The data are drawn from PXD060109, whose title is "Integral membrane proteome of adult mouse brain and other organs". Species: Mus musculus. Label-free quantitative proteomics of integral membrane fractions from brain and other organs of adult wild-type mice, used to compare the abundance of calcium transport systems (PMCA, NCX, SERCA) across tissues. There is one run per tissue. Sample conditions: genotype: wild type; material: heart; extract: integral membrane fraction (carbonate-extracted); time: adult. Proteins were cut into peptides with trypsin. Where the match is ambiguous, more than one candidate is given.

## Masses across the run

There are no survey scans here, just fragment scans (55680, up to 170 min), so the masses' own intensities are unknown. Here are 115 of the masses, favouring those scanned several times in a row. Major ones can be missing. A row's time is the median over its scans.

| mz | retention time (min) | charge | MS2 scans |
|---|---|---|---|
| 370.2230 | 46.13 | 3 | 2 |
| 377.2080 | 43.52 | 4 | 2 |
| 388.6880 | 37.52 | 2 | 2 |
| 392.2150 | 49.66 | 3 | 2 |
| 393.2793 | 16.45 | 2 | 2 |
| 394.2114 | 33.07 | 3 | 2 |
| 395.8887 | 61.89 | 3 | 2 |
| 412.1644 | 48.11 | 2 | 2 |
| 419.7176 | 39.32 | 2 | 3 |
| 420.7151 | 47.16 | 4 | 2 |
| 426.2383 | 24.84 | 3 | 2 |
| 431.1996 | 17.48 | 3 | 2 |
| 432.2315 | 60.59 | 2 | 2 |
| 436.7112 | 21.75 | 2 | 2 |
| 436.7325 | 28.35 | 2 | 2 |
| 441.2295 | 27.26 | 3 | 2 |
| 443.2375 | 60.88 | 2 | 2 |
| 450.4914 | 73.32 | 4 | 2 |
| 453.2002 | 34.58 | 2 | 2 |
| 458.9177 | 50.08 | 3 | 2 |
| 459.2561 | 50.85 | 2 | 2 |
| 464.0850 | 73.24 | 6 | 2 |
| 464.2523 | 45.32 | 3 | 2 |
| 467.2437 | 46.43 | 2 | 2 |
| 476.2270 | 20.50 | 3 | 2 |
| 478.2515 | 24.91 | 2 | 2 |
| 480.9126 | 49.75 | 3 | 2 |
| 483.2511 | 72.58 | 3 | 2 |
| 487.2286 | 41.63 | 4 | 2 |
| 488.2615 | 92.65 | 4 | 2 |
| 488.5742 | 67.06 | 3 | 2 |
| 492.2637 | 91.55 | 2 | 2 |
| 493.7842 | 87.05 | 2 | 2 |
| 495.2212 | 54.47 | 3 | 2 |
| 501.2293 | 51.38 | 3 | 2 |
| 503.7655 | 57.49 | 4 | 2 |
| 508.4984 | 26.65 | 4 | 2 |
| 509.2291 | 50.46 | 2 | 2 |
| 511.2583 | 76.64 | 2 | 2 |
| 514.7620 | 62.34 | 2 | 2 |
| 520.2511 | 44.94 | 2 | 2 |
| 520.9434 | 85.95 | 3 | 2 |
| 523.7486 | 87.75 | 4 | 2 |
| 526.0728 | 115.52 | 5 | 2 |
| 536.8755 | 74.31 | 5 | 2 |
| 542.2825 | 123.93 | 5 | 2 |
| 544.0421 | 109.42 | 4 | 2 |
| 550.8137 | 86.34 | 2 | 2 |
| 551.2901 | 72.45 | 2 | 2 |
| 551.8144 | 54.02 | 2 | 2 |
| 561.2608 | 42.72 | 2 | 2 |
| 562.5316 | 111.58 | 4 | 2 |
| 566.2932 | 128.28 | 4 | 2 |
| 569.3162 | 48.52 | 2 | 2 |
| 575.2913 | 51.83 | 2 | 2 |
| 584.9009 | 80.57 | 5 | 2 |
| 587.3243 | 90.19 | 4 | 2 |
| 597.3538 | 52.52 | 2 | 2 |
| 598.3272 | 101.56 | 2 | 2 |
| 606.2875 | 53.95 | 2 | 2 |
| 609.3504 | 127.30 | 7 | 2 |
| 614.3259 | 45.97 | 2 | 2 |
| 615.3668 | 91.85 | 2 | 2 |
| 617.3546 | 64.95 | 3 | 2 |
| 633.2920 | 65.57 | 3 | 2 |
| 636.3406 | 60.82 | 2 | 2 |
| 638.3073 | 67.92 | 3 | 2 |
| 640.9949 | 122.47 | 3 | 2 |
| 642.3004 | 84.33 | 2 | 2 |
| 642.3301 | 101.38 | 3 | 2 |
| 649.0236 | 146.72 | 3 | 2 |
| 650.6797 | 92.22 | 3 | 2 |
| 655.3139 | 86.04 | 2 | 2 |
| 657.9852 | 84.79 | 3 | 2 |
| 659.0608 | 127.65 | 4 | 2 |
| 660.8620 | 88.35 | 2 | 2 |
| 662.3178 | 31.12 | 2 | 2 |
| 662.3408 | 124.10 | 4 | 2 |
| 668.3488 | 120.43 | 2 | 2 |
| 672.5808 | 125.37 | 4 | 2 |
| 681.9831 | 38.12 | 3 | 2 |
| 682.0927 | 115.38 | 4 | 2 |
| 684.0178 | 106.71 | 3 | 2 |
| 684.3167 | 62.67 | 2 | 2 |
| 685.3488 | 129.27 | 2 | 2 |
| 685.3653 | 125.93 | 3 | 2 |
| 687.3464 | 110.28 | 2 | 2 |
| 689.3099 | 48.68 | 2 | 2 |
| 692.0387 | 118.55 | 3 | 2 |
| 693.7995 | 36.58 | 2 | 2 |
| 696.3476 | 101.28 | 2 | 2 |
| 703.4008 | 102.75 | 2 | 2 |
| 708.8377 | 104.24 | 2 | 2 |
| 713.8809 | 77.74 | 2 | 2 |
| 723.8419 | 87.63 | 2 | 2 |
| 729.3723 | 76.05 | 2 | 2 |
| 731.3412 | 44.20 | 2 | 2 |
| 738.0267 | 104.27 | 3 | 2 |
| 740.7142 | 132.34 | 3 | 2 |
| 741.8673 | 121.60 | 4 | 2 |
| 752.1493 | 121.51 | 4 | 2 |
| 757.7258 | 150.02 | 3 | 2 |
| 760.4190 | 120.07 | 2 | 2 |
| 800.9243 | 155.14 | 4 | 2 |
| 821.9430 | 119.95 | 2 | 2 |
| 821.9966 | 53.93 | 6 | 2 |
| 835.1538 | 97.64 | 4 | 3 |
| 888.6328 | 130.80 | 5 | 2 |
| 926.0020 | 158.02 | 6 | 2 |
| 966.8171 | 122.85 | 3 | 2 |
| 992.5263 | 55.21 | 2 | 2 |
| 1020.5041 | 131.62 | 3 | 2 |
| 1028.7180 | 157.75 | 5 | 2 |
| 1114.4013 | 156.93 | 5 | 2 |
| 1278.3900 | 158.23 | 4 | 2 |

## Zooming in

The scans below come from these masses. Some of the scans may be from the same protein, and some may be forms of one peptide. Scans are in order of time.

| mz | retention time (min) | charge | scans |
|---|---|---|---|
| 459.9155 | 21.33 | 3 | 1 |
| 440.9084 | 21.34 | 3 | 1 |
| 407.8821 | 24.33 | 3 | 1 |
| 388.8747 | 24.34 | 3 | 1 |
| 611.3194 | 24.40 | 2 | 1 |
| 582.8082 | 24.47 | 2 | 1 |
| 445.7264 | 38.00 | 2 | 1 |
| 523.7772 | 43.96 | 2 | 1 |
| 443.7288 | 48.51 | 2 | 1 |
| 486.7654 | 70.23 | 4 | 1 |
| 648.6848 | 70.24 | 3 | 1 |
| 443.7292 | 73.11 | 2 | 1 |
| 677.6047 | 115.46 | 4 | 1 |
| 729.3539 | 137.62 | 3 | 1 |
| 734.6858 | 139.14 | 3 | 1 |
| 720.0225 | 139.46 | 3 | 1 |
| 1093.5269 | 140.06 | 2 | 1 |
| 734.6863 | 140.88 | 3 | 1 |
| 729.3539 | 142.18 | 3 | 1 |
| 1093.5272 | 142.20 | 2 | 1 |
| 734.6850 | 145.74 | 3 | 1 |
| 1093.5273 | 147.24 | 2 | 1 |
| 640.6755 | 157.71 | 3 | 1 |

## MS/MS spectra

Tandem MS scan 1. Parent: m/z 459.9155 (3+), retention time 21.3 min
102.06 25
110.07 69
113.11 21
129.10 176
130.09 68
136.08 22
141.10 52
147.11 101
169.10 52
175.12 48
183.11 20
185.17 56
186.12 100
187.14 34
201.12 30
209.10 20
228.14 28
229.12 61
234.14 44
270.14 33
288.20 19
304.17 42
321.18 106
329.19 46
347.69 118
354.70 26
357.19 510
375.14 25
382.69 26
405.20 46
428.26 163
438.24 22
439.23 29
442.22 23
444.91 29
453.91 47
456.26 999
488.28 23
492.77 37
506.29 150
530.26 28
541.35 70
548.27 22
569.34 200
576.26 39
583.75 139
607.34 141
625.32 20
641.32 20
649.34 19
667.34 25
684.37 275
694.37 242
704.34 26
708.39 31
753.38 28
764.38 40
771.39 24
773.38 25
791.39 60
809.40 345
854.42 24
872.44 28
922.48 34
Proposed sequence: RAEVLDSTK(+57.02)SSK (high)
Protein: Cytochrome b-c1 complex subunit Rieske, mitochondrial (Uqcrfs1, Q9CR68)
Identified fragments: 102.06 [imm E] | 129.10 [y_1-H2O] | 130.09 [y_1-NH3] | 147.11 [y_1] | 201.12 [int. EV-CO] | 228.14 [b_2] | 229.12 [int. EV] | 234.14 [y_2] | 304.17 [y_5^2+] | 321.18 [y_3] | 329.19 [a_3] | 347.69 [y_6^2+] | 357.19 [b_3] | 405.20 [y_7^2+] | 428.26 [a_4] | 438.24 [b_4-H2O] | 439.23 [b_4-NH3] | 453.91 [prec-H2O^3+] | 456.26 [b_4] | 488.28 [y_4-H2O] | 506.29 [y_4] | 541.35 [a_5] | 569.34 [b_5] | 607.34 [y_5] | 667.34 [b_6-NH3] | 684.37 [b_6] | 694.37 [y_6] | 753.38 [b_7-H2O] | 771.39 [b_7] | 791.39 [y_7-H2O] | 809.40 [y_7] | 922.48 [y_8]

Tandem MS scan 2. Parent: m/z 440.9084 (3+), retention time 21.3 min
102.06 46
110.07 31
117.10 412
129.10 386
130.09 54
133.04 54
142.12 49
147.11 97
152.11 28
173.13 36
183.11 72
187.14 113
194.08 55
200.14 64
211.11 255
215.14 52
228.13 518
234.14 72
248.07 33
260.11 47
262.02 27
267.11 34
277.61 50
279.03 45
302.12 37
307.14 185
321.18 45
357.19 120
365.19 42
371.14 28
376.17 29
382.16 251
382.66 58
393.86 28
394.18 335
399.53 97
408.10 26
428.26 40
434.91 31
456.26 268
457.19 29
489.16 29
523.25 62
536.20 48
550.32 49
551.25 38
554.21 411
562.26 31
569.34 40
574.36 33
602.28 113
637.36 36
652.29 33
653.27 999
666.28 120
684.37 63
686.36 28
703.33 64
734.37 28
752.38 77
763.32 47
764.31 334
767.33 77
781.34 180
Against scan 1, this peptide measures about 57.02 Da lighter. Shared peaks include that scan's b_3, b_4, b_5, b_6, y_1, y_2 and y_3. Shifted by that mass: scan 1's y_5 to 550.32, y_6 to 637.36, y_7 to 752.38.
Proposed sequence: RAEVLDSTKSSK (high)
Protein: Cytochrome b-c1 complex subunit Rieske, mitochondrial (Uqcrfs1, Q9CR68)
Identified fragments: 102.06 [imm E] | 129.10 [y_1-H2O] | 130.09 [y_1-NH3] | 147.11 [y_1] | 234.14 [y_2] | 321.18 [y_3] | 357.19 [b_3] | 428.26 [a_4] | 434.91 [prec-H2O^3+] | 456.26 [b_4] | 550.32 [y_5] | 569.34 [b_5] | 637.36 [y_6] | 684.37 [b_6] | 734.37 [y_7-H2O] | 752.38 [y_7]
Probably co-isolated: VQVC(+57.02)SC(+57.02)K [z=2] - 228.13 [b_2] | 307.14 [y_2] | 394.18 [y_3] | 554.21 [y_4] | 653.27 [y_5] | 781.34 [y_6]

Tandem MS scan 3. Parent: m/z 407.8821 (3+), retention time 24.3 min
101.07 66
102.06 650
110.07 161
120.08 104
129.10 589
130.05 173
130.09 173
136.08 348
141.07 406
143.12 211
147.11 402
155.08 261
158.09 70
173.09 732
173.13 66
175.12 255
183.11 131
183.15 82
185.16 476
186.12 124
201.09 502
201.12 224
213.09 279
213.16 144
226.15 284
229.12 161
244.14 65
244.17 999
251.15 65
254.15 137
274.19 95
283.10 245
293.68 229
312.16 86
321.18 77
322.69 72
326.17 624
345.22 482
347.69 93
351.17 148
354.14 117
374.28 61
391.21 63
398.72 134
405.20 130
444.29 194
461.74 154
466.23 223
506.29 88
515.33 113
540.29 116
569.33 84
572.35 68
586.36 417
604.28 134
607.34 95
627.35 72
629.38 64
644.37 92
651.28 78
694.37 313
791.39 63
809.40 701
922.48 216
Compared with scan 1, this peptide measures about 156.10 Da lighter. Shared peaks include that scan's y_3, y_4, y_5, y_6, y_6^2+, y_7, y_7^2+ and y_8. Moved by the same mass: scan 1's b_3 to 201.09 (b_2 here).
Proposed sequence: AEVLDSTK(+57.02)SSK (high)
Protein: Cytochrome b-c1 complex subunit Rieske, mitochondrial (Uqcrfs1, Q9CR68)
Identified fragments: 102.06 [imm E] | 129.10 [y_1-H2O] | 130.09 [y_1-NH3] | 147.11 [y_1] | 173.09 [a_2] | 201.09 [b_2] | 321.18 [y_3] | 347.69 [y_6^2+] | 405.20 [y_7^2+] | 461.74 [y_8^2+] | 506.29 [y_4] | 607.34 [y_5] | 694.37 [y_6] | 791.39 [y_7-H2O] | 809.40 [y_7] | 922.48 [y_8]

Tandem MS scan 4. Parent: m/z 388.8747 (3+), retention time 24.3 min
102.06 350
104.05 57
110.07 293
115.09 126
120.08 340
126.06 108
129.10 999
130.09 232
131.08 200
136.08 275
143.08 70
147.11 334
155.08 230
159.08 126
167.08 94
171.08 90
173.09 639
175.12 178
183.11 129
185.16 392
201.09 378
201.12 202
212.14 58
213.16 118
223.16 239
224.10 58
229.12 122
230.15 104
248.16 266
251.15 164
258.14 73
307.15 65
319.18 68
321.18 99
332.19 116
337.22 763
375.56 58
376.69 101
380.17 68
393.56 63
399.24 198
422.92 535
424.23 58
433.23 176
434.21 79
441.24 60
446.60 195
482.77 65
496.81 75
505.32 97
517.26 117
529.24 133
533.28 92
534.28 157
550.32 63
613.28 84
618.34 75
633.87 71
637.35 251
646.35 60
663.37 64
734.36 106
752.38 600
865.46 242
Relative to scan 3, this peptide measures about 57.02 Da lighter. Recurring here: that scan's b_2, y_1 and y_3. Shifted by that mass, divided by the ion's charge: that scan's y_5 to 550.32, y_6 to 637.35, y_6^2+ to 319.18, y_7 to 752.38, y_7^2+ to 376.69.
Proposed sequence: AEVLDSTKSSK (very high)
Protein: Cytochrome b-c1 complex subunit Rieske, mitochondrial (Uqcrfs1, Q9CR68)
Identified fragments: 102.06 [imm E] | 129.10 [y_1-H2O] | 130.09 [y_1-NH3] | 147.11 [y_1] | 173.09 [a_2] | 201.09 [b_2] | 319.18 [y_6^2+] | 321.18 [y_3] | 376.69 [y_7^2+] | 424.23 [y_8-H2O^2+] | 433.23 [y_8^2+] | 482.77 [y_9^2+] | 550.32 [y_5] | 637.35 [y_6] | 734.36 [y_7-H2O] | 752.38 [y_7] | 865.46 [y_8]

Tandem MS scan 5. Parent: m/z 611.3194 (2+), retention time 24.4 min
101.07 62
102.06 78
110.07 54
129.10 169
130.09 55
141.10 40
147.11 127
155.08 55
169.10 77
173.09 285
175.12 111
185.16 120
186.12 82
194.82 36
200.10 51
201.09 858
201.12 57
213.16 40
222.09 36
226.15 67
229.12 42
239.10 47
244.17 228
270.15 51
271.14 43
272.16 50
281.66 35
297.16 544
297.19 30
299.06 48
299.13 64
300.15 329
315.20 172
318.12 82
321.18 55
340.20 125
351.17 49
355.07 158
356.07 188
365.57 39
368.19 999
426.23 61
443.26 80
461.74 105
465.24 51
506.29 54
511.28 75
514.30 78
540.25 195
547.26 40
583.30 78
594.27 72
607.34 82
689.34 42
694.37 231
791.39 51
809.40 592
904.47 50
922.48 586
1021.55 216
The same neutral mass as scan 3, at another charge and at about the same time. The peaks in common include scan 3's y_1, y_3, y_4, y_5, y_6, y_7, y_8 and y_8^2+.
Proposed sequence: AEVLDSTK(+57.02)SSK (high)
Protein: Cytochrome b-c1 complex subunit Rieske, mitochondrial (Uqcrfs1, Q9CR68)
Identified fragments: 102.06 [imm E] | 129.10 [y_1-H2O] | 130.09 [y_1-NH3] | 147.11 [y_1] | 173.09 [a_2] | 185.16 [int. VL-CO] | 201.09 [b_2] | 213.16 [int. VL] | 229.12 [int. EV] | 272.16 [a_3] | 300.15 [b_3] | 321.18 [y_3] | 461.74 [y_8^2+] | 506.29 [y_4] | 511.28 [y_9^2+] | 607.34 [y_5] | 694.37 [y_6] | 791.39 [y_7-H2O] | 809.40 [y_7] | 904.47 [y_8-H2O] | 922.48 [y_8] | 1021.55 [y_9]

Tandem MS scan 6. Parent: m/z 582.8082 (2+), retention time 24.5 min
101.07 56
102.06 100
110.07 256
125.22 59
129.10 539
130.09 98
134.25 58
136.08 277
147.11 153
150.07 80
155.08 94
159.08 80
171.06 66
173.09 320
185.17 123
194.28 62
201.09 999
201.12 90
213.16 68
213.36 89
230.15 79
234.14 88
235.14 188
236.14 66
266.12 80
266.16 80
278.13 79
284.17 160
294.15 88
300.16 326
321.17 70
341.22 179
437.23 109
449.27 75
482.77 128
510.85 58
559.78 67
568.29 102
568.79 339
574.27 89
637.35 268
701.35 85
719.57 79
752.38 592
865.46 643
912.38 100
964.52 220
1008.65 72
The same neutral mass as scan 4, in a different charge state and at about the same time. Shared peaks include scan 4's b_2, y_1, y_3, y_6, y_7, y_8 and y_9^2+.
Proposed sequence: AEVLDSTKSSK (very high)
Protein: Cytochrome b-c1 complex subunit Rieske, mitochondrial (Uqcrfs1, Q9CR68)
Identified fragments: 102.06 [imm E] | 129.10 [y_1-H2O] | 130.09 [y_1-NH3] | 147.11 [y_1] | 173.09 [a_2] | 185.17 [int. VL-CO] | 201.09 [b_2] | 213.16 [int. VL] | 230.15 [int. TK] | 234.14 [y_2] | 300.16 [b_3] | 321.17 [y_3] | 449.27 [y_4] | 482.77 [y_9^2+] | 637.35 [y_6] | 752.38 [y_7] | 865.46 [y_8] | 964.52 [y_9]

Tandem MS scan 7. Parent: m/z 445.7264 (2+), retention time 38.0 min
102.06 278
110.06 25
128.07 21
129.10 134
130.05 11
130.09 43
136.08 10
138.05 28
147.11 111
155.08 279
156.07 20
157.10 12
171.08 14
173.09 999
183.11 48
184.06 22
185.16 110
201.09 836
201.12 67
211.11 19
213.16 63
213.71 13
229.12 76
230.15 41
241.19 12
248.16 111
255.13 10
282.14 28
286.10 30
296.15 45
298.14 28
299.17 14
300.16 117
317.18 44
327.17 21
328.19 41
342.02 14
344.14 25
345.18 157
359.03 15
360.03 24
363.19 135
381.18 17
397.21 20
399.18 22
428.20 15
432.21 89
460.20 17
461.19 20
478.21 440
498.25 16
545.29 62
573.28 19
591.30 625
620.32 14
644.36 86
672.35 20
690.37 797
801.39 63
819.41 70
Against scan 6, this peptide measures about 274.16 Da lighter. Shared peaks include scan 6's b_2, b_3 and y_1. Moved by the same mass: that scan's y_6 to 363.19 (y_3 here), y_7 to 478.21 (y_4 here), y_8 to 591.30 (y_5 here), y_9 to 690.37 (y_6 here).
Proposed sequence: AEVLDS(+27.99)TK (high)
Protein: Cytochrome b-c1 complex subunit Rieske, mitochondrial (Uqcrfs1, Q9CR68)
Identified fragments: 102.06 [imm E] | 129.10 [y_1-H2O] | 130.09 [y_1-NH3] | 147.11 [y_1] | 173.09 [a_2] | 185.16 [int. VL-CO] | 201.09 [b_2] | 201.12 [int. EV-CO] | 211.11 [int. EV-H2O] | 213.16 [int. VL] | 229.12 [int. EV] | 230.15 [y_2-H2O] | 248.16 [y_2] | 282.14 [b_3-H2O] | 296.15 [y_5^2+] | 300.16 [b_3] | 328.19 [int. VLD] | 344.14 [int. LDS(+27.99)] | 345.18 [y_3-H2O] | 363.19 [y_3] | 460.20 [y_4-H2O] | 461.19 [y_4-NH3] | 478.21 [y_4] | 573.28 [y_5-H2O] | 591.30 [y_5] | 672.35 [y_6-H2O] | 690.37 [y_6] | 801.39 [y_7-H2O] | 819.41 [y_7]

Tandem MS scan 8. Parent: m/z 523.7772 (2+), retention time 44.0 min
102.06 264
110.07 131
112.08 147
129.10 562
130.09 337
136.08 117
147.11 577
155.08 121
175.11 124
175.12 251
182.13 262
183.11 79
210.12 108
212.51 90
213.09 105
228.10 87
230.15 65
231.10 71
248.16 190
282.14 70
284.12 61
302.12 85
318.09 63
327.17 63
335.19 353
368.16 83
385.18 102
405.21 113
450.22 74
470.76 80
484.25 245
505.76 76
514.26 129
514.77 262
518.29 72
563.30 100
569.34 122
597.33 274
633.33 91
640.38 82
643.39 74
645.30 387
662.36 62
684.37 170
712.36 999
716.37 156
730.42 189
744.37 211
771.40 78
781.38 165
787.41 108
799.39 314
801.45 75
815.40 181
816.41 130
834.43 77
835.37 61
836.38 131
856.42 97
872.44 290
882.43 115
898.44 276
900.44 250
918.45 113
Proposed sequence: (+27.99)-RAEVLDSTK (moderate)
Protein: Cytochrome b-c1 complex subunit Rieske, mitochondrial (Uqcrfs1, Q9CR68), if the peptide is right
Identified fragments: 102.06 [imm E] | 129.10 [y_1-H2O] | 130.09 [y_1-NH3] | 147.11 [y_1] | 230.15 [y_2-H2O] | 248.16 [y_2] | 335.19 [y_3] | 368.16 [b_3-NH3] | 385.18 [b_3] | 450.22 [y_4] | 484.25 [b_4] | 514.77 [prec-H2O^2+] | 563.30 [y_5] | 569.34 [a_5] | 597.33 [b_5] | 684.37 [a_6] | 712.36 [b_6] | 771.40 [a_7] | 781.38 [b_7-H2O] | 799.39 [b_7] | 872.44 [a_8] | 882.43 [b_8-H2O] | 900.44 [b_8]

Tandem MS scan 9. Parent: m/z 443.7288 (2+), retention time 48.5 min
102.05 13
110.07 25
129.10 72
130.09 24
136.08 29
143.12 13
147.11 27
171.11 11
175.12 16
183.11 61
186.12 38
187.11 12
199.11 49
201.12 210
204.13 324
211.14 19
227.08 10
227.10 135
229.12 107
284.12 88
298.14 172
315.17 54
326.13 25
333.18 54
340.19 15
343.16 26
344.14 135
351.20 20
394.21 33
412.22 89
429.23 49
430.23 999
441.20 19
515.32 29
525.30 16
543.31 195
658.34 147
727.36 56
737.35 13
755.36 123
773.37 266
Proposed sequence: LS(+27.99)DIPEGK (high) / (+27.99)-LSDIPEGK (very low)
Protein: Cytochrome b-c1 complex subunit Rieske, mitochondrial (Uqcrfs1, Q9CR68)
Identified fragments, assuming the first: 102.05 [imm E] | 129.10 [y_1-H2O] | 130.09 [y_1-NH3] | 147.11 [y_1] | 186.12 [y_2-H2O] | 187.11 [y_2-NH3] | 199.11 [int. PE-CO] | 201.12 [a_2] | 204.13 [y_2] | 211.14 [int. IP] | 227.10 [int. PE] | 229.12 [b_2] | 284.12 [int. PEG] | 315.17 [y_3-H2O] | 326.13 [b_3-H2O] | 333.18 [y_3] | 340.19 [int. IPE] | 344.14 [b_3] | 412.22 [y_4-H2O] | 430.23 [y_4] | 525.30 [y_5-H2O] | 543.31 [y_5] | 658.34 [y_6] | 755.36 [y_7-H2O] | 773.37 [y_7]

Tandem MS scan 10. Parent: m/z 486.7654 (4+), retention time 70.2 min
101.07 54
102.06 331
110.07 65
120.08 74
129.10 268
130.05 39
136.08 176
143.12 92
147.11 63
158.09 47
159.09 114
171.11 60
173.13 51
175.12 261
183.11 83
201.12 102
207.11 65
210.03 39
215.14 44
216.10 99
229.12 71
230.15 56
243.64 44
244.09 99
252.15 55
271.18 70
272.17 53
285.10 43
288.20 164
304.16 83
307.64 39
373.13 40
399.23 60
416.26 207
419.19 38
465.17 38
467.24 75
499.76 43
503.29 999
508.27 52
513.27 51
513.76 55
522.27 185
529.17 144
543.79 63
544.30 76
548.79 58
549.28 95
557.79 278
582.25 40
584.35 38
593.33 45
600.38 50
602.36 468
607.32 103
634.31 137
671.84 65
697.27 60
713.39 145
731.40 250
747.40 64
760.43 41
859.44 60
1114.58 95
Proposed sequence: TKKEIDQEAAVEVSQLR (very high)
Protein: Cytochrome b-c1 complex subunit Rieske, mitochondrial (Uqcrfs1, Q9CR68)
Identified fragments: 101.07 [imm Q] | 102.06 [imm E] | 158.09 [y_1-NH3] | 171.11 [b_3-NH3^2+] | 175.12 [y_1] | 201.12 [int. ID-CO] | 216.10 [int. SQ] | 229.12 [int. ID] | 230.15 [b_2] | 243.64 [y_4-NH3^2+] | 244.09 [int. DQ] | 252.15 [y_4^2+] | 271.18 [y_2-NH3] | 288.20 [y_2] | 373.13 [int. DQE] | 399.23 [y_3-NH3] | 416.26 [y_3] | 503.29 [y_4] | 513.27 [b_9-H2O^2+] | 513.76 [b_9-NH3^2+] | 522.27 [b_9^2+] | 548.79 [b_10-H2O^2+] | 557.79 [b_10^2+] | 584.35 [y_5-H2O] | 602.36 [y_5] | 607.32 [b_11^2+] | 671.84 [b_12^2+] | 713.39 [y_6-H2O] | 731.40 [y_6] | 1114.58 [b_10]

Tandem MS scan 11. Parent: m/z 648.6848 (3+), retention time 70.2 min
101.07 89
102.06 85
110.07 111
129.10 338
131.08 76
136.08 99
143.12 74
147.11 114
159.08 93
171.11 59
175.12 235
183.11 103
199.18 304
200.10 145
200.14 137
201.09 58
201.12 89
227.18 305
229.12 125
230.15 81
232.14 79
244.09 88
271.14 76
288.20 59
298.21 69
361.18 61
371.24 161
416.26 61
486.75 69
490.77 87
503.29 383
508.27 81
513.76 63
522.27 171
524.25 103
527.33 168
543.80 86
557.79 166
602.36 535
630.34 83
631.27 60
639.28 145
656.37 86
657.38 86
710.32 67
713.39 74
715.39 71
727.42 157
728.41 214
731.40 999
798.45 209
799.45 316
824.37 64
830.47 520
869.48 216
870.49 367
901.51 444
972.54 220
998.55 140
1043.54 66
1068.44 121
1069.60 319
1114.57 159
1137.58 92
Same neutral mass as scan 10, in a different charge state and at about the same time. Recurring here: that scan's b_10, b_10^2+, y_1, y_2, y_3, y_4, y_5 and y_6.
Proposed sequence: TKKEIDQEAAVEVSQLR (very high)
Protein: Cytochrome b-c1 complex subunit Rieske, mitochondrial (Uqcrfs1, Q9CR68)
Identified fragments: 101.07 [imm Q] | 102.06 [imm E] | 171.11 [b_3-NH3^2+] | 175.12 [y_1] | 201.09 [int. EA] | 201.12 [int. ID-CO] | 229.12 [int. ID] | 230.15 [b_2] | 244.09 [int. DQ] | 288.20 [y_2] | 416.26 [y_3] | 486.75 [b_8^2+] | 503.29 [y_4] | 513.76 [b_9-NH3^2+] | 522.27 [b_9^2+] | 557.79 [b_10^2+] | 602.36 [y_5] | 713.39 [y_6-H2O] | 715.39 [b_6] | 731.40 [y_6] | 830.47 [y_7] | 901.51 [y_8] | 972.54 [y_9] | 1043.54 [b_9] | 1114.57 [b_10]

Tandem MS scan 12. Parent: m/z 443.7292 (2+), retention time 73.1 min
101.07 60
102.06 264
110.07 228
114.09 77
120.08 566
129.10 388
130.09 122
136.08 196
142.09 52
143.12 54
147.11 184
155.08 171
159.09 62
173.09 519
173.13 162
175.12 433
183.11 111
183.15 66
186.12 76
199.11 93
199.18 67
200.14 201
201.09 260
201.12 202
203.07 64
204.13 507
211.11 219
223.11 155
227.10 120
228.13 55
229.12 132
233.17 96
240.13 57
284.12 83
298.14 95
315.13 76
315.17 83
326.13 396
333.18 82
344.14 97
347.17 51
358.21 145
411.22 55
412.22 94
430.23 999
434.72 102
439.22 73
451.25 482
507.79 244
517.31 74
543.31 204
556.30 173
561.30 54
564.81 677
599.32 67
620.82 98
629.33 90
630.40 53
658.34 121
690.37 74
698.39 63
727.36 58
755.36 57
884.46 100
The same precursor as scan 9, but 25 min later. A modification may sit on another residue here, which would move the fragments between the two sites. The peaks in common include that scan's b_2, b_3, y_1, y_2, y_3, y_4, y_5 and y_6.
Proposed sequence: (+27.99)-LSDIPEGK (low) / LS(+27.99)DIPEGK (very low)
Protein: Cytochrome b-c1 complex subunit Rieske, mitochondrial (Uqcrfs1, Q9CR68)
Identified fragments, assuming the first: 102.06 [imm E] | 114.09 [a_1] | 129.10 [y_1-H2O] | 130.09 [y_1-NH3] | 142.09 [b_1] | 147.11 [y_1] | 186.12 [y_2-H2O] | 201.12 [a_2] | 204.13 [y_2] | 211.11 [b_2-H2O] | 229.12 [b_2] | 284.12 [int. PEG] | 315.17 [y_3-H2O] | 326.13 [b_3-H2O] | 333.18 [y_3] | 344.14 [b_3] | 412.22 [y_4-H2O] | 430.23 [y_4] | 434.72 [prec-H2O^2+] | 439.22 [b_4-H2O] | 543.31 [y_5] | 658.34 [y_6] | 727.36 [y_7-H2O]

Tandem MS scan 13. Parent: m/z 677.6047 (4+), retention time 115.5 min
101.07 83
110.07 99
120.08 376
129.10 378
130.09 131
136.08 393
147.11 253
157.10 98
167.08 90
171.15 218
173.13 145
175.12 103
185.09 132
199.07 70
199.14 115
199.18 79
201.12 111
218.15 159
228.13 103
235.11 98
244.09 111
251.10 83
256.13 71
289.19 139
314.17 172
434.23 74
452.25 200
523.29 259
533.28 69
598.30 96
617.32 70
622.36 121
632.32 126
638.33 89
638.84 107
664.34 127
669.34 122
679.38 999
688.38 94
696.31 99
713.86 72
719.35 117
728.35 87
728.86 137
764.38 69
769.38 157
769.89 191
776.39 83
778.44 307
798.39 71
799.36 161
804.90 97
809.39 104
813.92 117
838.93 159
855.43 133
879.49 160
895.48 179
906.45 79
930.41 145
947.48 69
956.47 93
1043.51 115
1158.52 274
Proposed sequence: ESSEARKGFSYLVTATTTVGVAYAAK (high)
Protein: Cytochrome b-c1 complex subunit Rieske, mitochondrial (Uqcrfs1, Q9CR68)
Identified fragments: 120.08 [imm F] | 129.10 [y_1-H2O] | 130.09 [y_1-NH3] | 136.08 [imm Y] | 147.11 [y_1] | 157.10 [int. VG] | 199.07 [b_2-H2O] | 201.12 [y_2-NH3] | 218.15 [y_2] | 228.13 [int. GVA] | 235.11 [int. FS] | 251.10 [int. SY] | 289.19 [y_3] | 452.25 [y_4] | 523.29 [y_5] | 622.36 [y_6] | 669.34 [b_12-H2O^2+] | 679.38 [y_7] | 719.35 [b_13-NH3^2+] | 769.38 [b_14-H2O^2+] | 769.89 [b_14-H2O^2+ M+1] | 778.44 [y_8] | 804.90 [b_15-H2O^2+] | 813.92 [b_15^2+] | 855.43 [b_16-H2O^2+] | 879.49 [y_9] | 906.45 [b_17-NH3^2+] | 956.47 [b_18-H2O^2+]

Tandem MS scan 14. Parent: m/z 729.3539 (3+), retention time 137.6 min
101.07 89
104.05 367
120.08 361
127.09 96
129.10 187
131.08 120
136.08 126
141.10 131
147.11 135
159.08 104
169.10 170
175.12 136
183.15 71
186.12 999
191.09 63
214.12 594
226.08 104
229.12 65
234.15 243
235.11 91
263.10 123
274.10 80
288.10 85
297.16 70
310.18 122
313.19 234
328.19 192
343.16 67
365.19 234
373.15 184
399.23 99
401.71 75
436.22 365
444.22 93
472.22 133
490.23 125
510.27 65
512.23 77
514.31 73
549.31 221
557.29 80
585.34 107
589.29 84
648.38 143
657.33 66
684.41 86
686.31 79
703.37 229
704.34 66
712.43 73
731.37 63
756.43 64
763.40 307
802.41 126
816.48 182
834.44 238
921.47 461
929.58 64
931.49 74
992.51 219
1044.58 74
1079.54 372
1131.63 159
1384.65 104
Proposed sequence: NVVS(+27.99)QFVSSMSASADVLAMSK (moderate)
Protein: Cytochrome b-c1 complex subunit Rieske, mitochondrial (Uqcrfs1, Q9CR68), if the peptide is right
Identified fragments: 101.07 [imm Q] | 104.05 [imm M] | 120.08 [imm F] | 129.10 [y_1-H2O] | 131.08 [int. SA-CO] | 147.11 [y_1] | 159.08 [int. SA] | 186.12 [a_2] | 214.12 [b_2] | 234.15 [y_2] | 274.10 [int. SAD] | 313.19 [b_3] | 328.19 [int. DVL] | 343.16 [int. VS(+27.99)Q] | 365.19 [y_3] | 399.23 [int. ADVL] | 436.22 [y_4] | 490.23 [int. VS(+27.99)QF] | 549.31 [y_5] | 648.38 [y_6] | 686.31 [b_6-NH3] | 763.40 [y_7] | 802.41 [b_7] | 834.44 [y_8] | 921.47 [y_9] | 992.51 [y_10] | 1079.54 [y_11] | 1384.65 [y_14]

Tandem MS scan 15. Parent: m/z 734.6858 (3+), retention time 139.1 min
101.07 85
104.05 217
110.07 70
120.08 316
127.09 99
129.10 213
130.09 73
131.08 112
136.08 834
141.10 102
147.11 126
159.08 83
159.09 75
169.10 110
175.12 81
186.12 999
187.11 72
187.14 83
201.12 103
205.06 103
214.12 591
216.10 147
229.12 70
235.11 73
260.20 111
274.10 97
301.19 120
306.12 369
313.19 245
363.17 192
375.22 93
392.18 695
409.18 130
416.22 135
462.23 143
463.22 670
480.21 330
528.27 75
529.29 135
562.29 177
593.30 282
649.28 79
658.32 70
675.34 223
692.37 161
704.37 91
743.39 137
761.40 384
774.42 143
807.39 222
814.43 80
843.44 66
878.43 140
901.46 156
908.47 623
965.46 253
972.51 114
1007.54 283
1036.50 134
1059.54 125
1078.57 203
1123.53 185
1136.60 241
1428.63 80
Proposed sequence: NVVSQFVSSMSASADVLAM(+15.99)S(+27.99)K (high)
Protein: Cytochrome b-c1 complex subunit Rieske, mitochondrial (Uqcrfs1, Q9CR68)
Identified fragments: 101.07 [imm Q] | 104.05 [imm M] | 120.08 [imm F] | 129.10 [y_1-H2O] | 130.09 [y_1-NH3] | 147.11 [y_1] | 186.12 [a_2] | 214.12 [b_2] | 274.10 [int. SAD] | 313.19 [b_3] | 363.17 [int. SQF] | 409.18 [y_3] | 416.22 [y_4-CH4SO] | 462.23 [int. VSQF] | 480.21 [y_4] | 528.27 [b_5] | 529.29 [y_5-CH4SO] | 593.30 [y_5] | 658.32 [b_6-NH3] | 675.34 [b_6] | 692.37 [y_6] | 743.39 [y_7-CH4SO] | 774.42 [b_7] | 807.39 [y_7] | 814.43 [y_8-CH4SO] | 843.44 [b_8-H2O] | 878.43 [y_8] | 901.46 [y_9-CH4SO] | 965.46 [y_9] | 1036.50 [y_10] | 1123.53 [y_11] | 1428.63 [y_14]

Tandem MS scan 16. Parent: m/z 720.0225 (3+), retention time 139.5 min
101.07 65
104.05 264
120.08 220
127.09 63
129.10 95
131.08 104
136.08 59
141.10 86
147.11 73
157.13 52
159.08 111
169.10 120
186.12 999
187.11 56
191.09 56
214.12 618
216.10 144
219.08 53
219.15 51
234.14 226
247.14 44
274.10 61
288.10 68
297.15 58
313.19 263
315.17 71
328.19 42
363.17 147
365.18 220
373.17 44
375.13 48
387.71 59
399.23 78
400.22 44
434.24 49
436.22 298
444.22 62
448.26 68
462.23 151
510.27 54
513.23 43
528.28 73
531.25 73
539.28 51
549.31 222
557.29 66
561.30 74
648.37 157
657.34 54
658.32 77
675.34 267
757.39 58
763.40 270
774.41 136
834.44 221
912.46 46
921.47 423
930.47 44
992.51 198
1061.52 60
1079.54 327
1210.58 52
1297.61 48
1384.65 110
Compared with scan 15, the neutral mass is about 43.99 Da lighter. Recurring here: that scan's b_2, b_3, b_5, b_6, b_7 and y_1. Moved by the same mass: that scan's y_3 to 365.18, y_4 to 436.22, y_5 to 549.31, y_6 to 648.37, y_7 to 763.40.
Proposed sequence: NVVSQFVSSMSASADVLAMSK (very high)
Protein: Cytochrome b-c1 complex subunit Rieske, mitochondrial (Uqcrfs1, Q9CR68)
Identified fragments: 101.07 [imm Q] | 104.05 [imm M] | 120.08 [imm F] | 129.10 [y_1-H2O] | 131.08 [int. SA-CO] | 147.11 [y_1] | 159.08 [int. SA] | 169.10 [int. VS-H2O] | 186.12 [a_2] | 187.11 [int. VS] | 191.09 [int. SM-CO] | 214.12 [b_2] | 216.10 [int. SQ] | 219.08 [int. SM] | 219.15 [int. FV-CO] | 234.14 [y_2] | 247.14 [int. FV] | 274.10 [int. SAD] | 297.15 [int. VSQ-H2O] | 313.19 [b_3] | 315.17 [int. VSQ] | 328.19 [int. DVL] | 363.17 [int. SQF] | 365.18 [y_3] | 373.17 [int. SADV] | 399.23 [int. ADVL] | 400.22 [b_4] | 436.22 [y_4] | 462.23 [int. VSQF] | 510.27 [b_5-H2O] | 528.28 [b_5] | 549.31 [y_5] | 648.37 [y_6] | 657.34 [b_6-H2O] | 658.32 [b_6-NH3] | 675.34 [b_6] | 757.39 [b_7-NH3] | 763.40 [y_7] | 774.41 [b_7] | 834.44 [y_8] | 921.47 [y_9] | 930.47 [b_9-H2O] | 992.51 [y_10] | 1210.58 [y_12] | 1297.61 [y_13] | 1384.65 [y_14]

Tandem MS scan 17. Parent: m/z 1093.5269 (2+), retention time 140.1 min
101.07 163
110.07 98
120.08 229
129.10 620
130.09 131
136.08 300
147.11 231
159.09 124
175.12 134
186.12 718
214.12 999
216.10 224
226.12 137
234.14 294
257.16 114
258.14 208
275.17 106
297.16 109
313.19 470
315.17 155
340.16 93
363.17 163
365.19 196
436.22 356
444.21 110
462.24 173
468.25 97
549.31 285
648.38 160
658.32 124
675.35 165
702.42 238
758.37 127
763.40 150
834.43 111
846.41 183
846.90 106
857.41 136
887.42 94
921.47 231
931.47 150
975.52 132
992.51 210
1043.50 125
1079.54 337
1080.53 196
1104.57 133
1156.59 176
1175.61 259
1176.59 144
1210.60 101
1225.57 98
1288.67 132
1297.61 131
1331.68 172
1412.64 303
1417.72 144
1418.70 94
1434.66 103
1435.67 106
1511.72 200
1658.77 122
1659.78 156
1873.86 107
Compared with scan 15, this peptide measures about 16.00 Da lighter. The peaks in common include that scan's b_2, b_3, b_6 and y_1. Moved by the same mass: scan 15's y_14 to 1412.64.
Proposed sequence: NVVSQFVS(+27.99)SMSASADVLAMSK (high)
Protein: Cytochrome b-c1 complex subunit Rieske, mitochondrial (Uqcrfs1, Q9CR68)
Identified fragments: 101.07 [imm Q] | 120.08 [imm F] | 129.10 [y_1-H2O] | 130.09 [y_1-NH3] | 147.11 [y_1] | 186.12 [a_2] | 214.12 [b_2] | 216.10 [int. SQ] | 234.14 [y_2] | 297.16 [int. VSQ-H2O] | 313.19 [b_3] | 315.17 [int. VSQ] | 363.17 [int. SQF] | 365.19 [y_3] | 436.22 [y_4] | 462.24 [int. VSQF] | 549.31 [y_5] | 648.38 [y_6] | 658.32 [b_6-NH3] | 675.35 [b_6] | 763.40 [y_7] | 834.43 [y_8] | 921.47 [y_9] | 992.51 [y_10] | 1079.54 [y_11] | 1297.61 [y_13] | 1412.64 [y_14] | 1511.72 [y_15] | 1658.77 [y_16] | 1659.78 [y_16 M+1] | 1873.86 [y_18]

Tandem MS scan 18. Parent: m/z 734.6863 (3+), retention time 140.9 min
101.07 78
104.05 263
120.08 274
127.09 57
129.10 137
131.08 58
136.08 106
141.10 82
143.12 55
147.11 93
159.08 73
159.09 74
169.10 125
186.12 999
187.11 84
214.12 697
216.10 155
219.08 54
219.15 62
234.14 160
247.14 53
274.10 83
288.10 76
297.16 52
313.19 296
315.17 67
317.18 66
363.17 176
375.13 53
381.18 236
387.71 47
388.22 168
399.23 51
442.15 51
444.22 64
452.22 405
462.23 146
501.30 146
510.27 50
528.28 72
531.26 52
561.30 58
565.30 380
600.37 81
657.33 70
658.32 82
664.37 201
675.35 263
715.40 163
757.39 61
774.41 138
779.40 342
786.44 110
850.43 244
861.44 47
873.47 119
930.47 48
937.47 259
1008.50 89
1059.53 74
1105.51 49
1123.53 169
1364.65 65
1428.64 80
The same precursor as scan 15, but 2 min later. A modification may sit on another residue here, which would move the fragments between the two sites. Recurring here: scan 15's b_2, b_3, b_5, b_6, b_7, y_1, y_11 and y_14.
Proposed sequence: NVVSQFVSSMS(+27.99)ASADVLAM(+15.99)SK (high)
Protein: Cytochrome b-c1 complex subunit Rieske, mitochondrial (Uqcrfs1, Q9CR68)
Identified fragments: 101.07 [imm Q] | 104.05 [imm M] | 120.08 [imm F] | 129.10 [y_1-H2O] | 131.08 [int. AS-CO] | 147.11 [y_1] | 159.08 [int. AS] | 169.10 [int. VS-H2O] | 186.12 [a_2] | 187.11 [int. VS] | 214.12 [b_2] | 216.10 [int. SQ] | 219.08 [int. SM] | 219.15 [int. FV-CO] | 234.14 [y_2] | 247.14 [int. FV] | 274.10 [int. S(+27.99)AS] | 297.16 [int. VSQ-H2O] | 313.19 [b_3] | 315.17 [int. VSQ] | 317.18 [y_3-CH4SO] | 363.17 [y_3-H2O] | 381.18 [y_3] | 388.22 [y_4-CH4SO] | 452.22 [y_4] | 462.23 [int. VSQF] | 501.30 [y_5-CH4SO] | 510.27 [b_5-H2O] | 528.28 [b_5] | 565.30 [y_5] | 600.37 [y_6-CH4SO] | 657.33 [b_6-H2O] | 658.32 [b_6-NH3] | 664.37 [y_6] | 675.35 [b_6] | 715.40 [y_7-CH4SO] | 757.39 [b_7-NH3] | 774.41 [b_7] | 779.40 [y_7] | 786.44 [y_8-CH4SO] | 850.43 [y_8] | 861.44 [b_8] | 873.47 [y_9-CH4SO] | 930.47 [b_9-H2O] | 937.47 [y_9] | 1008.50 [y_10] | 1059.53 [y_11-CH4SO] | 1105.51 [y_11-H2O] | 1123.53 [y_11] | 1428.64 [y_14]

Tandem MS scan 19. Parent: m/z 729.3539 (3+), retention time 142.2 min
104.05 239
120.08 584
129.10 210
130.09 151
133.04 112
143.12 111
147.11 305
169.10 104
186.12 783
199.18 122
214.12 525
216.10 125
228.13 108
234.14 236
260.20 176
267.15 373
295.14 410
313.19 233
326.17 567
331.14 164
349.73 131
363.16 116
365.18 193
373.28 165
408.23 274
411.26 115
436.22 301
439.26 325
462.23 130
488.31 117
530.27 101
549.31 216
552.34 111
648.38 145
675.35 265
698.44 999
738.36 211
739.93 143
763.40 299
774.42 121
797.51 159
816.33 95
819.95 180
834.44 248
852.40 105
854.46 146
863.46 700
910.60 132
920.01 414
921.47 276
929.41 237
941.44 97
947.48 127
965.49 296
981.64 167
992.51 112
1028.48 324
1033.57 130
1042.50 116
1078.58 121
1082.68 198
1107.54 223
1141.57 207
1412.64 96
Same neutral mass as scan 17, at another charge, but 2 min later. A modification may sit on another residue here, which would move the fragments between the two sites. Recurring here: scan 17's y_4, y_5, y_6, y_7, y_8, y_9, y_10 and y_14.
Proposed sequence: NVVSQFVSSMS(+27.99)ASADVLAMSK (high)
Protein: Cytochrome b-c1 complex subunit Rieske, mitochondrial (Uqcrfs1, Q9CR68)
Identified fragments: 104.05 [imm M] | 120.08 [imm F] | 129.10 [y_1-H2O] | 130.09 [y_1-NH3] | 147.11 [y_1] | 186.12 [a_2] | 214.12 [b_2] | 234.14 [y_2] | 313.19 [b_3] | 363.16 [int. SQF] | 365.18 [y_3] | 436.22 [y_4] | 462.23 [int. VSQF] | 549.31 [y_5] | 648.38 [y_6] | 675.35 [b_6] | 763.40 [y_7] | 774.42 [b_7] | 834.44 [y_8] | 921.47 [y_9] | 992.51 [y_10] | 1107.54 [y_11] | 1412.64 [y_14]

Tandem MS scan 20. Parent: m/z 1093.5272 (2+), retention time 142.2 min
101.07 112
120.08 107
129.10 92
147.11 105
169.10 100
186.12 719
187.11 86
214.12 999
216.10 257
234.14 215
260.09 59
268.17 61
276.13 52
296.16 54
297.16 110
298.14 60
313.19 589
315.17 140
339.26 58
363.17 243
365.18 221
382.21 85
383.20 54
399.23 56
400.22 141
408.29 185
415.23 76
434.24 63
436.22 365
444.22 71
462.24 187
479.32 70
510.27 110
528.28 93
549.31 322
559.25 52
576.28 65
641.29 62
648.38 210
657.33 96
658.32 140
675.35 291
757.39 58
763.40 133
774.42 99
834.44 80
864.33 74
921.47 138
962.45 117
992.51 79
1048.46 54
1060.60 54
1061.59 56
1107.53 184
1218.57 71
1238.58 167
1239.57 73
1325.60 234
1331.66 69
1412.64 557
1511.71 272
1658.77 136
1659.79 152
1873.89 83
The same neutral mass as scan 19, in a different charge state and at about the same time. Shared peaks include scan 19's y_5, y_6, y_7, y_8, y_9, y_10, y_11 and y_14.
Proposed sequence: NVVSQFVSSMS(+27.99)ASADVLAMSK (high)
Protein: Cytochrome b-c1 complex subunit Rieske, mitochondrial (Uqcrfs1, Q9CR68)
Identified fragments: 101.07 [imm Q] | 120.08 [imm F] | 129.10 [y_1-H2O] | 147.11 [y_1] | 169.10 [int. VS-H2O] | 186.12 [a_2] | 187.11 [int. VS] | 214.12 [b_2] | 216.10 [int. SQ] | 234.14 [y_2] | 276.13 [int. QF] | 296.16 [b_3-NH3] | 297.16 [int. VSQ-H2O] | 313.19 [b_3] | 315.17 [int. VSQ] | 363.17 [int. SQF] | 365.18 [y_3] | 382.21 [b_4-H2O] | 383.20 [b_4-NH3] | 400.22 [b_4] | 415.23 [int. VLAM] | 436.22 [y_4] | 462.24 [int. VSQF] | 510.27 [b_5-H2O] | 528.28 [b_5] | 549.31 [y_5] | 648.38 [y_6] | 657.33 [b_6-H2O] | 658.32 [b_6-NH3] | 675.35 [b_6] | 757.39 [b_7-NH3] | 763.40 [y_7] | 774.42 [b_7] | 834.44 [y_8] | 921.47 [y_9] | 992.51 [y_10] | 1107.53 [y_11] | 1238.58 [y_12] | 1325.60 [y_13] | 1412.64 [y_14] | 1511.71 [y_15] | 1658.77 [y_16] | 1659.79 [y_16 M+1]

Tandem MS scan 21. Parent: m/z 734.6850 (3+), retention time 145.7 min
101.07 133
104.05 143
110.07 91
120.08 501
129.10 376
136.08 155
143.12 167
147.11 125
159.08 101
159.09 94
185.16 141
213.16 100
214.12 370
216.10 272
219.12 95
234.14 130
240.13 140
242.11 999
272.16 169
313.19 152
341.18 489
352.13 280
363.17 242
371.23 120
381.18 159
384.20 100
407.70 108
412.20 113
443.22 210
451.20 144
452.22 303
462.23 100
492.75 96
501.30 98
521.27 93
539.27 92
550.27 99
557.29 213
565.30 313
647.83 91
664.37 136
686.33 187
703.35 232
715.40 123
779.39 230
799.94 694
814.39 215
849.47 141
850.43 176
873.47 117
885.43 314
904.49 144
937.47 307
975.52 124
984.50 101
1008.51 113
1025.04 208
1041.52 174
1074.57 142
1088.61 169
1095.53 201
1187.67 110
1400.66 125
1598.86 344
Proposed sequence: no reliable match

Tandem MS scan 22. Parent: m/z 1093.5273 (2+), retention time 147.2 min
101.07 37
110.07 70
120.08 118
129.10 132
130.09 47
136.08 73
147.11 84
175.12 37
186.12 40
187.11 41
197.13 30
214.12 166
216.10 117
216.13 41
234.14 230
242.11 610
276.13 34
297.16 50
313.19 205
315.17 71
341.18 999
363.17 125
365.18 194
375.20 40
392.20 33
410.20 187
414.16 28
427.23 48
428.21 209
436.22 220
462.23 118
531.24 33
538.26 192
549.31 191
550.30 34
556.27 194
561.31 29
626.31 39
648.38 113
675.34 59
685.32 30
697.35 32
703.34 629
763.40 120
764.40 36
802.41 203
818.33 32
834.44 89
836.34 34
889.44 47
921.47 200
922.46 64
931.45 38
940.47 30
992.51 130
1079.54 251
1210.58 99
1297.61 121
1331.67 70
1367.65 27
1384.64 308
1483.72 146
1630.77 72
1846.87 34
Same neutral mass as scan 19, in a different charge state, but 5 min later. A modification may sit on another residue here, which would move the fragments between the two sites. Shared peaks include that scan's y_3, y_4, y_5, y_6, y_7, y_8, y_9 and y_10.
Proposed sequence: (+27.99)-NVVSQFVSSMSASADVLAMSK (high)
Protein: Cytochrome b-c1 complex subunit Rieske, mitochondrial (Uqcrfs1, Q9CR68)
Identified fragments: 101.07 [imm Q] | 120.08 [imm F] | 129.10 [y_1-H2O] | 130.09 [y_1-NH3] | 147.11 [y_1] | 187.11 [int. VS] | 214.12 [a_2] | 216.10 [int. SQ] | 216.13 [y_2-H2O] | 234.14 [y_2] | 242.11 [b_2] | 276.13 [int. QF] | 297.16 [int. VSQ-H2O] | 313.19 [a_3] | 315.17 [int. VSQ] | 341.18 [b_3] | 363.17 [int. SQF] | 365.18 [y_3] | 375.20 [int. QFV] | 410.20 [b_4-H2O] | 428.21 [b_4] | 436.22 [y_4] | 462.23 [int. VSQF] | 538.26 [b_5-H2O] | 549.31 [y_5] | 556.27 [b_5] | 648.38 [y_6] | 675.34 [a_6] | 685.32 [b_6-H2O] | 703.34 [b_6] | 763.40 [y_7] | 802.41 [b_7] | 834.44 [y_8] | 889.44 [b_8] | 921.47 [y_9] | 992.51 [y_10] | 1079.54 [y_11] | 1210.58 [y_12] | 1297.61 [y_13] | 1384.64 [y_14] | 1483.72 [y_15] | 1630.77 [y_16]

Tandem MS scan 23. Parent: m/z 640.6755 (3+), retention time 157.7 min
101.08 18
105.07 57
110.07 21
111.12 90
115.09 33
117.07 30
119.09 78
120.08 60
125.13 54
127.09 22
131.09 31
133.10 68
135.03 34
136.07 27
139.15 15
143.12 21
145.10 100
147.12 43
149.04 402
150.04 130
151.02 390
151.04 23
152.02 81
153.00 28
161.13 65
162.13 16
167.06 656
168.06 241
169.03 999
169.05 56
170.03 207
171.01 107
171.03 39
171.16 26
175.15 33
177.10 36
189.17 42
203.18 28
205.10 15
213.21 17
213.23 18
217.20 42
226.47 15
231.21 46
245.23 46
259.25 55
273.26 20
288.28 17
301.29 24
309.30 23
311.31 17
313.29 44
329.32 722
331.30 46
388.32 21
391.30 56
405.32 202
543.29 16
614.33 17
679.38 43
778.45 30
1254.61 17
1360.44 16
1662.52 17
Proposed sequence: GFSYLVTATTTVGVAYAAK (low)
Protein: Cytochrome b-c1 complex subunit Rieske, mitochondrial (Uqcrfs1, Q9CR68), if the peptide is right
Identified fragments: 120.08 [imm F] | 136.07 [imm Y] | 177.10 [a_2] | 205.10 [b_2] | 679.38 [y_7] | 778.45 [y_8]

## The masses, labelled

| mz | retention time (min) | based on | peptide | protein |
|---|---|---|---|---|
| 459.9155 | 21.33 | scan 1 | RAEVLDSTK(+57.02)SSK | Uqcrfs1 |
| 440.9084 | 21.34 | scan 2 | RAEVLDSTKSSK | Uqcrfs1 |
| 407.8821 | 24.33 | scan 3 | AEVLDSTK(+57.02)SSK | Uqcrfs1 |
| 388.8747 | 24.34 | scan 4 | AEVLDSTKSSK | Uqcrfs1 |
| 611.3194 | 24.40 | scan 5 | AEVLDSTK(+57.02)SSK | Uqcrfs1 |
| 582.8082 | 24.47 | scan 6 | AEVLDSTKSSK | Uqcrfs1 |
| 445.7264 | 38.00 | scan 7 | AEVLDS(+27.99)TK | Uqcrfs1 |
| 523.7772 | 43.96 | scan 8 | (+27.99)-RAEVLDSTK (uncertain) | Uqcrfs1, if the peptide is right |
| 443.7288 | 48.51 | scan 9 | LS(+27.99)DIPEGK (site uncertain) | Uqcrfs1 |
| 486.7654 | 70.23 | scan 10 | TKKEIDQEAAVEVSQLR | Uqcrfs1 |
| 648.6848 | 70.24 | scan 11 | TKKEIDQEAAVEVSQLR | Uqcrfs1 |
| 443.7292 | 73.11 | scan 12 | (+27.99)-LSDIPEGK (site uncertain) | Uqcrfs1 |
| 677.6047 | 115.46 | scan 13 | ESSEARKGFSYLVTATTTVGVAYAAK | Uqcrfs1 |
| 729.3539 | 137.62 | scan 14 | NVVS(+27.99)QFVSSMSASADVLAMSK (uncertain) | Uqcrfs1, if the peptide is right |
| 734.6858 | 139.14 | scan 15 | NVVSQFVSSMSASADVLAM(+15.99)S(+27.99)K | Uqcrfs1 |
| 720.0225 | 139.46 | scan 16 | NVVSQFVSSMSASADVLAMSK | Uqcrfs1 |
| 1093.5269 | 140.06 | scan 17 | NVVSQFVS(+27.99)SMSASADVLAMSK | Uqcrfs1 |
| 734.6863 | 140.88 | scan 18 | NVVSQFVSSMS(+27.99)ASADVLAM(+15.99)SK | Uqcrfs1 |
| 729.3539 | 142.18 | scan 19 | NVVSQFVSSMS(+27.99)ASADVLAMSK | Uqcrfs1 |
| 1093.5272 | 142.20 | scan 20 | NVVSQFVSSMS(+27.99)ASADVLAMSK | Uqcrfs1 |
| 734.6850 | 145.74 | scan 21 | no label | - |
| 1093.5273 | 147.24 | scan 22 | (+27.99)-NVVSQFVSSMSASADVLAMSK | Uqcrfs1 |
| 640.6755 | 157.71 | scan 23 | GFSYLVTATTTVGVAYAAK (uncertain) | Uqcrfs1, if the peptide is right |

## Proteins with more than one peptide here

- Scans 1, 2, 3, 4, 5, 6, 7, 9, 10, 11, 12, 13, 15, 16, 17, 18, 19, 20 and 22: 7 peptides of Cytochrome b-c1 complex subunit Rieske, mitochondrial (Uqcrfs1, Q9CR68). These scans cover residues 93-151, 156-163 and 180-196 of its 274 residues. Scans 8, 14 and 23 may belong here too.